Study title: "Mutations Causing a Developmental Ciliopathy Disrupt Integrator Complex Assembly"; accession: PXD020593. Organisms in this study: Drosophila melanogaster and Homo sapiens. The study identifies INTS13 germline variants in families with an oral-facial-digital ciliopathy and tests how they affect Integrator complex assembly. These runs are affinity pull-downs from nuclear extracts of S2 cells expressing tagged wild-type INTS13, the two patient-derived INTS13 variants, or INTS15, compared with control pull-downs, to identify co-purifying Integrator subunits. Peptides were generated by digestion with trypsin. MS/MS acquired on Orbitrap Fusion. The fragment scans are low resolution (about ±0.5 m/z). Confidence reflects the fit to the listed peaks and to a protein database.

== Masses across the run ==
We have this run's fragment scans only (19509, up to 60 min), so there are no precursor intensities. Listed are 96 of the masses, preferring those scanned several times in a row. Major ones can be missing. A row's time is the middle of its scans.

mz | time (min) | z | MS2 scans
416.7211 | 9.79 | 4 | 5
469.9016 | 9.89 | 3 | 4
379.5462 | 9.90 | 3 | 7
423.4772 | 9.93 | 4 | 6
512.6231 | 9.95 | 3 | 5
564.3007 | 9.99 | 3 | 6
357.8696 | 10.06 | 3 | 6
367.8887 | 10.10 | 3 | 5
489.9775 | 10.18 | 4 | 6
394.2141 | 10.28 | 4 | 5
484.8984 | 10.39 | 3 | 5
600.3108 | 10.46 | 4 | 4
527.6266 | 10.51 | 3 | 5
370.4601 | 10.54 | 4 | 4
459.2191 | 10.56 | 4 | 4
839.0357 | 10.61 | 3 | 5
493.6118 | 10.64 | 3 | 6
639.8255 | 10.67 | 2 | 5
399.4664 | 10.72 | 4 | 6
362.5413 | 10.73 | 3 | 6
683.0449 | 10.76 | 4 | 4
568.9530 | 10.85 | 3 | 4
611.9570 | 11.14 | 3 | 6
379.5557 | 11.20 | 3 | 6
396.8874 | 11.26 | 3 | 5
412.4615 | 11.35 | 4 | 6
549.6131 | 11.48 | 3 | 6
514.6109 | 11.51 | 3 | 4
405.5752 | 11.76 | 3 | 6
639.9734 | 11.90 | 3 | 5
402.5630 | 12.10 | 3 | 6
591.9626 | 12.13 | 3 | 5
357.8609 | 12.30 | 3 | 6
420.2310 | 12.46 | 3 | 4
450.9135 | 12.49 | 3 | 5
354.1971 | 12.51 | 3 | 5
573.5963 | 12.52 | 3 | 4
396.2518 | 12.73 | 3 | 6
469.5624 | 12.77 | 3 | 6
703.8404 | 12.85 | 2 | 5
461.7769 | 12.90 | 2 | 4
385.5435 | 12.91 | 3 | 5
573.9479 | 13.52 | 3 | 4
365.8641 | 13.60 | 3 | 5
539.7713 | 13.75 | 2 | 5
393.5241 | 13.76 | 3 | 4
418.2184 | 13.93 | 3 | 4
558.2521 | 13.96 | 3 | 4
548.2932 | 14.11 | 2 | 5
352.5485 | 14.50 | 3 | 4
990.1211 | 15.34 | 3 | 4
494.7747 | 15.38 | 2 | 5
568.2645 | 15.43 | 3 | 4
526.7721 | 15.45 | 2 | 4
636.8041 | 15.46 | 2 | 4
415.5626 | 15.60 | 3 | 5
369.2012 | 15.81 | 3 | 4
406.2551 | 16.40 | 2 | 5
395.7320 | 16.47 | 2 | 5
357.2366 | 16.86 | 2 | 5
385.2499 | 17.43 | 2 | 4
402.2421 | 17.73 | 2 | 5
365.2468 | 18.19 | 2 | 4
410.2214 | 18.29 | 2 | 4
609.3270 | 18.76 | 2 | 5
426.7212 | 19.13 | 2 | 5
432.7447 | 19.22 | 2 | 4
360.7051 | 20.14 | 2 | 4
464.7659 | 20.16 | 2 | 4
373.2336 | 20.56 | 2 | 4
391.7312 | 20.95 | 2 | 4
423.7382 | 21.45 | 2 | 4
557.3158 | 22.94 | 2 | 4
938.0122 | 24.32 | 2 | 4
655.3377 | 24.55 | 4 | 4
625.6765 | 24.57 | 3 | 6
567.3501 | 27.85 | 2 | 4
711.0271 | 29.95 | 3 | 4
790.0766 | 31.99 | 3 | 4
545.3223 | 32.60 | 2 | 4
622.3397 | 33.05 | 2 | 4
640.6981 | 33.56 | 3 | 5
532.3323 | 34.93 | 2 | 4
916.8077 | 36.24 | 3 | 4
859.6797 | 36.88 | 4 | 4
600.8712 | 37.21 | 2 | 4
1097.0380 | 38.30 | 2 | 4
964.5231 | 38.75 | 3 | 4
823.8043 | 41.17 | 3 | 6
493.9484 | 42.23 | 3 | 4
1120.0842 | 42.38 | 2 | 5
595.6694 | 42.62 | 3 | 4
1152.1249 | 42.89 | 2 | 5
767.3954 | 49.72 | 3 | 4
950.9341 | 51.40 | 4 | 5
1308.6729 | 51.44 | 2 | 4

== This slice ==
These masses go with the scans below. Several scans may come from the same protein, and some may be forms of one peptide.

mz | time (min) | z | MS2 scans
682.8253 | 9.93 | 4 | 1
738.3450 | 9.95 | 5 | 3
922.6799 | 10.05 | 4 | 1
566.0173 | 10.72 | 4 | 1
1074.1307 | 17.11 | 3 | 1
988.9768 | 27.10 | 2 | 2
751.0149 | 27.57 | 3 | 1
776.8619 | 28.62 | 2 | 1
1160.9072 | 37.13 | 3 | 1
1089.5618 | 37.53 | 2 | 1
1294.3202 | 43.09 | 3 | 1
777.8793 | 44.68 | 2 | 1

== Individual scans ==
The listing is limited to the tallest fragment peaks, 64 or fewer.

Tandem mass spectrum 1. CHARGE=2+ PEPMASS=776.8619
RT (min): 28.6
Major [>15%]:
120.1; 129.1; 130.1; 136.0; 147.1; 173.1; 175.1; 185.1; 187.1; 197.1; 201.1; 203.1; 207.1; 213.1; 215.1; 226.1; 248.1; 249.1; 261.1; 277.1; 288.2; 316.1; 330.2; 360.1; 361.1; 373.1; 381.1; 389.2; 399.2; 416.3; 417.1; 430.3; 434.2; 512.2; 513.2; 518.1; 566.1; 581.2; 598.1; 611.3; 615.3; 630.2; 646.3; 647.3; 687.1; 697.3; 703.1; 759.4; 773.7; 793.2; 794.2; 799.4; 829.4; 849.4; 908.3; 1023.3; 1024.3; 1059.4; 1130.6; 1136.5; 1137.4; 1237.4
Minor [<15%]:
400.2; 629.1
Top hit: SDITIDDPDFWTK (confidence 99%)
Source protein: Kismet, isoform E (kis, M9NDB7, Drosophila melanogaster)
Explained peaks: 147.1 is y(1) | 248.1 is y(2) | 434.2 is y(3) | 581.2 is y(4) | 793.2 is y(6) | 908.3 is y(7) | 1023.3 is y(8) | 1136.5 is y(9) | 1237.4 is y(10) | 203.1 is b(2) | 316.1 is b(3) | 417.1 is b(4) | 129.1 is y(1)-H2O | 416.3 is y(3)-H2O | 185.1 is b(2)-H2O | 399.2 is b(4)-H2O | 175.1 is a(2) | 288.2 is a(3) | 389.2 is a(4) | 829.4 is a(8) | 512.2 is b(5)-H2O or y(8)++ | 120.1 is imm(F) | 400.2 is b(4)-H2O 13C | 794.2 is y(6) 13C | 1024.3 is y(8) 13C | 1137.4 is y(9) 13C

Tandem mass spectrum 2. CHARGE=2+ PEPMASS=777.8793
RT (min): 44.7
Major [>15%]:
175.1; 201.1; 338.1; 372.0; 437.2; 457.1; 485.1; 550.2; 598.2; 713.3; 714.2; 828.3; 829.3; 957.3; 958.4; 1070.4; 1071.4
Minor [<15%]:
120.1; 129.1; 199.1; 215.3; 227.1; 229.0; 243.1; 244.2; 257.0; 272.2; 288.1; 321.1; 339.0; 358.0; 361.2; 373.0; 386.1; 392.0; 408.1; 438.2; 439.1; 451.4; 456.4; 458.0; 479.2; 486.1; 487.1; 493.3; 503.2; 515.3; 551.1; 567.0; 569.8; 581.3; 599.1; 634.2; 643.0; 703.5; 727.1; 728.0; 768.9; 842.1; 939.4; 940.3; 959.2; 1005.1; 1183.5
Top hit: C[+39.9949]LDILEDYLVYR (confidence 75%)
Source protein: Kismet, isoform E (kis, M9NDB7, Drosophila melanogaster), if the peptide is right
Explained peaks: 175.1 is y(1) | 338.1 is y(2) | 437.2 is y(3) | 550.2 is y(4) | 713.3 is y(5) | 828.3 is y(6) | 957.3 is y(7) | 479.2 is y(7)++ | 1070.4 is y(8) | 1183.5 is y(9) | 257.0 is b(2) | 372.0 is b(3) | 485.1 is b(4) | 598.2 is b(5) | 727.1 is b(6) | 842.1 is b(7) | 321.1 is y(2)-NH3 | 939.4 is y(7)-H2O | 229.0 is a(2) | 457.1 is a(4) | 768.9 is precursor-H2O++ | 373.0 is b(3) 13C | 438.2 is y(3) 13C | 486.1 is b(4) 13C | 551.1 is y(4) 13C | 599.1 is b(5) 13C | 714.2 is y(5) 13C | 728.0 is b(6) 13C | 829.3 is y(6) 13C | 958.4 is y(7) 13C | 1071.4 is y(8) 13C

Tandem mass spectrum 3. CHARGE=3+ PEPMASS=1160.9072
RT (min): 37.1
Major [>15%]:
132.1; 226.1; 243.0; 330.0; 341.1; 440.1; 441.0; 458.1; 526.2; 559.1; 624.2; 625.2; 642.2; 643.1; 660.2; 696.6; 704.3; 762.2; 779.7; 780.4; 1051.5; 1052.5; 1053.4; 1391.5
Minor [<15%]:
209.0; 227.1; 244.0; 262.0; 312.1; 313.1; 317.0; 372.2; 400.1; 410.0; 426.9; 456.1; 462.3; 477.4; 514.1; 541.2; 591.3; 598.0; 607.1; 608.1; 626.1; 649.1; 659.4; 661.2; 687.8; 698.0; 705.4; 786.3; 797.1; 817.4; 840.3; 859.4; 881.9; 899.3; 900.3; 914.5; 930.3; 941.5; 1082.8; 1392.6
Top hit: NQSQTTPTAADMAQLSSLLMPGADPHLLESLSR (confidence 90%)
Source protein: Kismet, isoform E (kis, M9NDB7, Drosophila melanogaster)
Explained peaks: 262.0 is y(2) | 462.3 is y(4) | 591.3 is y(5) | 704.3 is y(6) | 817.4 is y(7) | 1051.5 is y(9) | 526.2 is y(9)++ | 1391.5 is y(13) | 696.6 is y(13)++ | 762.2 is y(14)++ | 1082.8 is y(20)++ | 243.0 is b(2) | 330.0 is b(3) | 458.1 is b(4) | 559.1 is b(5) | 660.2 is b(6) | 312.1 is b(3)-H2O | 440.1 is b(4)-H2O | 541.2 is b(5)-H2O | 840.3 is b(8)-H2O | 914.5 is b(18)-H2O++ | 661.2 is b(6) 13C | 705.4 is y(6) 13C | 1052.5 is y(9) 13C | 1392.6 is y(13) 13C

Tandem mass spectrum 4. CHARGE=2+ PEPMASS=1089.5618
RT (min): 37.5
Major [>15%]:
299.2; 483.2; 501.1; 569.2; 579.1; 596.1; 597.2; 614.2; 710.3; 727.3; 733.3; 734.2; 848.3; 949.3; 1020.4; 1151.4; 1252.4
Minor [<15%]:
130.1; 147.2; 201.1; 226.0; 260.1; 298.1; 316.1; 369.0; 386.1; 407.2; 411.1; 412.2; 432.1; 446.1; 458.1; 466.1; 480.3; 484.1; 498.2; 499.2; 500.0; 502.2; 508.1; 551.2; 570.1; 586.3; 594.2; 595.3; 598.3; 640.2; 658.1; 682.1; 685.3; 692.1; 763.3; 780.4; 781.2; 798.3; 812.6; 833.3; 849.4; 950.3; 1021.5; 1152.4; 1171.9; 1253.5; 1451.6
Top hit: DSLNALLAQTMATDPQTFLK (confidence 99%)
Source protein: Kismet, isoform E (kis, M9NDB7, Drosophila melanogaster)
Explained peaks: 147.2 is y(1) | 260.1 is y(2) | 407.2 is y(3) | 508.1 is y(4) | 733.3 is y(6) | 848.3 is y(7) | 949.3 is y(8) | 1020.4 is y(9) | 1151.4 is y(10) | 1252.4 is y(11) | 1451.6 is y(13) | 316.1 is b(3) | 501.1 is b(5) | 614.2 is b(6) | 727.3 is b(7) | 798.3 is b(8) | 130.1 is y(1)-NH3 | 298.1 is b(3)-H2O | 412.2 is b(4)-H2O | 483.2 is b(5)-H2O | 596.1 is b(6)-H2O | 710.3 is b(7)-NH3 | 780.4 is b(8)-H2O | 781.2 is b(8)-NH3 | 586.3 is a(6) | 502.2 is b(5) 13C | 734.2 is y(6) 13C | 849.4 is y(7) 13C | 950.3 is y(8) 13C | 1021.5 is y(9) 13C | 1152.4 is y(10) 13C | 1253.5 is y(11) 13C

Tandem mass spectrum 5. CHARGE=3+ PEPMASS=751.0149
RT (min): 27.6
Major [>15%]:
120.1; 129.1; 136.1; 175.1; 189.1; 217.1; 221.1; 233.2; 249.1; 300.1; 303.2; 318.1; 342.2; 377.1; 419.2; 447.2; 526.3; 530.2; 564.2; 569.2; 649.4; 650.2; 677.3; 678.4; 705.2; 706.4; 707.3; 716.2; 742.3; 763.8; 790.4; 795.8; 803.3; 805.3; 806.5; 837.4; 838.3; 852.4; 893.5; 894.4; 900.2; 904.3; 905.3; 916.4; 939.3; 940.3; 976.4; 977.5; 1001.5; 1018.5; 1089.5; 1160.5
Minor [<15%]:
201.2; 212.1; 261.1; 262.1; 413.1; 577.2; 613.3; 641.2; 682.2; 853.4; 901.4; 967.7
Top hit: SETFIFNDPNFSFGESEKR (confidence 99%)
Source protein: Kismet, isoform E (kis, M9NDB7, Drosophila melanogaster)
Explained peaks: 175.1 is y(1) | 303.2 is y(2) | 705.2 is y(6) | 852.4 is y(7) | 939.3 is y(8) | 649.4 is y(11)++ | 763.8 is y(13)++ | 837.4 is y(14)++ | 894.4 is y(15)++ | 967.7 is y(16)++ | 217.1 is b(2) | 318.1 is b(3) | 526.3 is b(9)++ | 300.1 is b(3)-H2O | 447.2 is b(4)-H2O | 189.1 is a(2) | 120.1 is imm(F) | 853.4 is y(7) 13C | 940.3 is y(8) 13C

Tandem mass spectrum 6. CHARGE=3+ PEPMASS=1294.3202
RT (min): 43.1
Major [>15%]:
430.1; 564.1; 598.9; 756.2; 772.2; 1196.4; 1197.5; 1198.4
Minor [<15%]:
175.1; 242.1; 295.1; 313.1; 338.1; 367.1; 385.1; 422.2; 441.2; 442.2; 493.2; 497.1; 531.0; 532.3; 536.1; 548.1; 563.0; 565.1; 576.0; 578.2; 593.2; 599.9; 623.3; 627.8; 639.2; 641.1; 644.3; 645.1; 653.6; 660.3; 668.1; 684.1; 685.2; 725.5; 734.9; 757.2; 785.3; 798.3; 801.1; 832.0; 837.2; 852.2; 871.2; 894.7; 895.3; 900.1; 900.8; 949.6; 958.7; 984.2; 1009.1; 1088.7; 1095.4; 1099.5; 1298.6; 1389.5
Top hit: GPAPVAAPVNTLQALEQMVMPSQALGLPPMDYPSAYR (confidence 90%)
Source protein: Kismet, isoform E (kis, M9NDB7, Drosophila melanogaster)
Explained peaks: 175.1 is y(1) | 338.1 is y(2) | 593.2 is y(5) | 756.2 is y(6) | 871.2 is y(7) | 1099.5 is y(9) | 1196.4 is y(10) | 598.9 is y(10)++ | 422.2 is b(5) | 493.2 is b(6) | 564.1 is b(7) | 1088.7 is b(12) | 895.3 is b(18)++ | 984.2 is y(8)-H2O | 644.3 is b(14)++ or b(8)-NH3 | 757.2 is y(6) 13C | 1197.5 is y(10) 13C

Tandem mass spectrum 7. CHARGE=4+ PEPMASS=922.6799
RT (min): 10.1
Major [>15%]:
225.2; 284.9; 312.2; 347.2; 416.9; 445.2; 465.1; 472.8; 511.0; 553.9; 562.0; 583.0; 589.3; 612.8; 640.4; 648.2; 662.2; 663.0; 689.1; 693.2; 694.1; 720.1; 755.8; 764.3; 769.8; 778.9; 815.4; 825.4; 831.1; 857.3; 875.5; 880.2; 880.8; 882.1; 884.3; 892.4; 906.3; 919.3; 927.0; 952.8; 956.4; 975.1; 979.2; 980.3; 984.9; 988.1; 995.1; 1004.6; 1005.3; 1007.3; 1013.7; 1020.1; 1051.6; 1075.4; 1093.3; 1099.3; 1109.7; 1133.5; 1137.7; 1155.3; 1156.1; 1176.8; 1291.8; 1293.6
Top hit: SHGGRPLSNLSSTSSSSHTQQQSSAAQSQAGGNSGSSK (confidence 90%)
Source protein: Kismet, isoform E (kis, M9NDB7, Drosophila melanogaster)
Explained peaks: 465.1 is y(5) | 693.2 is y(8) | 347.2 is y(8)++ | 764.3 is y(9) | 892.4 is y(10) | 979.2 is y(11) | 769.8 is y(24)+++ | 1291.8 is y(27)++ | 1155.3 is y(36)+++ | 225.2 is b(2) | 906.3 is b(9) | 553.9 is b(11)++ | 1005.3 is b(20)++ | 1133.5 is b(22)++ | 755.8 is b(22)+++ | 1176.8 is b(23)++ | 1075.4 is b(33)+++ | 980.3 is y(11) 13C

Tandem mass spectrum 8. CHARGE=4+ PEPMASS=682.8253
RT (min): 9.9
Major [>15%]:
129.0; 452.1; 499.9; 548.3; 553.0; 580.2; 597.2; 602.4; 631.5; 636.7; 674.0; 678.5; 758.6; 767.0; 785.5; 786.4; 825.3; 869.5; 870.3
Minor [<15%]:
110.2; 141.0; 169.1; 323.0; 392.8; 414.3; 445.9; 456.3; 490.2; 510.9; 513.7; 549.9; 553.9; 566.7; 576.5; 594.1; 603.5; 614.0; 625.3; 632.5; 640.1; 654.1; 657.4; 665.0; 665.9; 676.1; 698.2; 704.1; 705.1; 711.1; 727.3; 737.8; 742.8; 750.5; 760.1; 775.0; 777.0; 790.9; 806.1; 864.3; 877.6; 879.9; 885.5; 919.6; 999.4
Top hit: SNKESTGVSTPAPGSASGSNSGNTTPAHK (confidence 90%)
Source protein: Kismet, isoform E (kis, M9NDB7, Drosophila melanogaster)
Explained peaks: 452.1 is y(4) | 553.0 is y(5) | 654.1 is y(6) | 825.3 is y(8) | 513.7 is y(10)++ | 665.0 is y(14)++ | 785.5 is y(17)++ | 869.5 is y(19)++ | 704.1 is b(7) | 657.4 is b(14)++ | 580.2 is b(12)++ or y(19)+++ | 678.5 is precursor-H2O++++ | 553.9 is y(5) 13C

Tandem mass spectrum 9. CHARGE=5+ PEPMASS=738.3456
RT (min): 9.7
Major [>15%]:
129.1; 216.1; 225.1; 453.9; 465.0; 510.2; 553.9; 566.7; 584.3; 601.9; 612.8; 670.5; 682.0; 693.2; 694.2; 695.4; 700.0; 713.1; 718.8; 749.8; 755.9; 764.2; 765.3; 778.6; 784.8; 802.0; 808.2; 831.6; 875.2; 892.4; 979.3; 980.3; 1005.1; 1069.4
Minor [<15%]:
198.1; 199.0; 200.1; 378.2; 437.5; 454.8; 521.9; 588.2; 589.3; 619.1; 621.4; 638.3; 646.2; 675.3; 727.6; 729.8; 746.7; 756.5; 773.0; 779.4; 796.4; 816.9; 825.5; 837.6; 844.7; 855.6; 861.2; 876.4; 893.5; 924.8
The same neutral mass as scan 7, in a different charge state and at about the same time. The peaks in common include scan 7's b(11)++, b(20)++, b(22)+++, y(5), y(8), y(9), y(10) and y(11).
Top hit: SHGGRPLSNLSSTSSSSHTQQQSSAAQSQAGGNSGSSK (confidence 90%)
Source protein: Kismet, isoform E (kis, M9NDB7, Drosophila melanogaster)
Explained peaks: 378.2 is y(4) | 465.0 is y(5) | 693.2 is y(8) | 764.2 is y(9) | 892.4 is y(10) | 979.3 is y(11) | 225.1 is b(2) | 453.9 is b(9)++ | 510.2 is b(10)++ | 553.9 is b(11)++ | 1005.1 is b(20)++ | 670.5 is b(20)+++ | 713.1 is b(21)+++ | 755.9 is b(22)+++ | 837.6 is b(25)+++ | 129.1 is y(1)-H2O | 216.1 is y(2)-H2O | 675.3 is y(8)-H2O | 694.2 is y(8) 13C | 765.3 is y(9) 13C | 893.5 is y(10) 13C

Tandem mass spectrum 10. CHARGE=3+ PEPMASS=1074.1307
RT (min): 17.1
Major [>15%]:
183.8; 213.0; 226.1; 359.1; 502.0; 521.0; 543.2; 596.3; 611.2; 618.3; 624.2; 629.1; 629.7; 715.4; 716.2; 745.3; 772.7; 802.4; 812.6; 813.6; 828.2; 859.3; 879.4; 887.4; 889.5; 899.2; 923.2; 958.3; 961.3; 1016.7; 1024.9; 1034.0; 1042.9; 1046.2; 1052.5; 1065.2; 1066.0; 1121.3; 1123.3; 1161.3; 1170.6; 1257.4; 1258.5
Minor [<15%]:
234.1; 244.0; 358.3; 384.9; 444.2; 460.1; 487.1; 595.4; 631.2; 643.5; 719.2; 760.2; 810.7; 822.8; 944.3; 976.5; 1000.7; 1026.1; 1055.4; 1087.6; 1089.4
Top hit: GSNEDEKEAEAGDETVDSVPDSAGDPASTPSR picked at isotope +1 (confidence 90%)
Source protein: Kismet, isoform E (kis, M9NDB7, Drosophila melanogaster)
Explained peaks: 359.1 is y(3) | 618.3 is y(6) | 715.4 is y(7) | 358.3 is y(7)++ | 887.4 is y(9) | 958.3 is y(10) | 1257.4 is y(13) | 629.7 is y(13)++ | 1066.0 is y(22)++ | 1026.1 is y(30)+++ | 760.2 is b(7) | 1089.4 is b(10) | 1258.5 is y(13) 13C

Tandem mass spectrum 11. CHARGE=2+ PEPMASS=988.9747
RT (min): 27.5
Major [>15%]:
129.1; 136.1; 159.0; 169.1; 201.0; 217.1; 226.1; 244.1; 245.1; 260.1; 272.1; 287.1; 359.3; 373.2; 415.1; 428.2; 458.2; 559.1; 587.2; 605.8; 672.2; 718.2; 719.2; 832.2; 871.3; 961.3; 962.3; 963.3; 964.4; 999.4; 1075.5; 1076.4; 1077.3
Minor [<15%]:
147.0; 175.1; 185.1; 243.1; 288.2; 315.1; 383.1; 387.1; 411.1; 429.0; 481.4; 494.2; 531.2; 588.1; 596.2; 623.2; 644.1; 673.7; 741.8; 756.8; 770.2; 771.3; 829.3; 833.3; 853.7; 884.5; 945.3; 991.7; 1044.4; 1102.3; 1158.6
Top hit: LMQWLTENPNYEVDPK (confidence 99%)
Source protein: Kismet, isoform E (kis, M9NDB7, Drosophila melanogaster)
Explained peaks: 147.0 is y(1) | 244.1 is y(2) | 359.3 is y(3) | 458.2 is y(4) | 587.2 is y(5) | 961.3 is y(8) | 481.4 is y(8)++ | 1075.5 is y(9) | 373.2 is b(3) | 559.1 is b(4) | 672.2 is b(5) | 129.1 is y(1)-H2O | 226.1 is y(2)-H2O | 884.5 is b(7)-H2O | 999.4 is b(8)-NH3 | 217.1 is a(2) | 531.2 is a(4) | 136.1 is imm(Y) | 159.0 is imm(W) | 1076.4 is y(9) 13C

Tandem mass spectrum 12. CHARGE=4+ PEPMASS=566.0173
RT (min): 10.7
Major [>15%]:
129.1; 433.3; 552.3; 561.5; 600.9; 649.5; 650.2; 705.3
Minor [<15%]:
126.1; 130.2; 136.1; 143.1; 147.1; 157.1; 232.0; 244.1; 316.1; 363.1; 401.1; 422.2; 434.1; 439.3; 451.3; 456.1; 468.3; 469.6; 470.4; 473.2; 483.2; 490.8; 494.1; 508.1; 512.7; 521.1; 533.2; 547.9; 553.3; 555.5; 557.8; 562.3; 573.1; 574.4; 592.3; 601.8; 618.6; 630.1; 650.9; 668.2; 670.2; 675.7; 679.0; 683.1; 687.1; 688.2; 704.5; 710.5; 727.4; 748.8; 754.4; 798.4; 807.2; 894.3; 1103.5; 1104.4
Top hit: GGNSSASSGMQPPPAHQHASLSR (confidence 99%)
Source protein: Kismet, isoform E (kis, M9NDB7, Drosophila melanogaster)
Explained peaks: 533.2 is y(5) | 670.2 is y(6) | 1103.5 is y(10) | 552.3 is y(10)++ | 600.9 is y(11)++ | 433.3 is y(12)+++ | 807.2 is y(15)++ | 894.3 is y(17)++ | 316.1 is b(4) | 705.3 is b(9) | 244.1 is y(2)-H2O | 704.5 is y(13)-H2O++ | 456.1 is b(6)-H2O | 687.1 is b(9)-H2O | 649.5 is y(12)++ or y(19)+++ | 561.5 is precursor-H2O++++ | 1104.4 is y(10) 13C

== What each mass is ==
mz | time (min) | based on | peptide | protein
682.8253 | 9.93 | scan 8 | SNKESTGVSTPAPGSASGSNSGNTTPAHK | kis
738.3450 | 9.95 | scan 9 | SHGGRPLSNLSSTSSSSHTQQQSSAAQSQAGGNSGSSK | kis
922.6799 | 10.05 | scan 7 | SHGGRPLSNLSSTSSSSHTQQQSSAAQSQAGGNSGSSK | kis
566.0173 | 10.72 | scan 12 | GGNSSASSGMQPPPAHQHASLSR | kis
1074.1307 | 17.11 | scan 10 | GSNEDEKEAEAGDETVDSVPDSAGDPASTPSR picked at isotope +1 | kis
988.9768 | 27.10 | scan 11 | LMQWLTENPNYEVDPK | kis
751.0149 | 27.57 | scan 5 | SETFIFNDPNFSFGESEKR | kis
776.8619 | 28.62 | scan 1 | SDITIDDPDFWTK | kis
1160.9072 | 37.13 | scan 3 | NQSQTTPTAADMAQLSSLLMPGADPHLLESLSR | kis
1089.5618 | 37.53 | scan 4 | DSLNALLAQTMATDPQTFLK | kis
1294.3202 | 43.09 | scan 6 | GPAPVAAPVNTLQALEQMVMPSQALGLPPMDYPSAYR | kis
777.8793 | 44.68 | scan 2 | C[+39.9949]LDILEDYLVYR (uncertain) | kis, if the peptide is right

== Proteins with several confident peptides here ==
- Scans 1, 3, 4, 5, 6, 7, 8, 9, 10, 11 and 12: 10 peptides of Kismet, isoform E (kis, M9NDB7, Drosophila melanogaster). These scans cover residues 486-522, 1416-1447, 2580-2592, 2792-2820, 3326-3344, 3923-3945, 4163-4182, 4331-4346, 4376-4413 and 4721-4753 of its 5252 residues. Scan 2 may belong here too.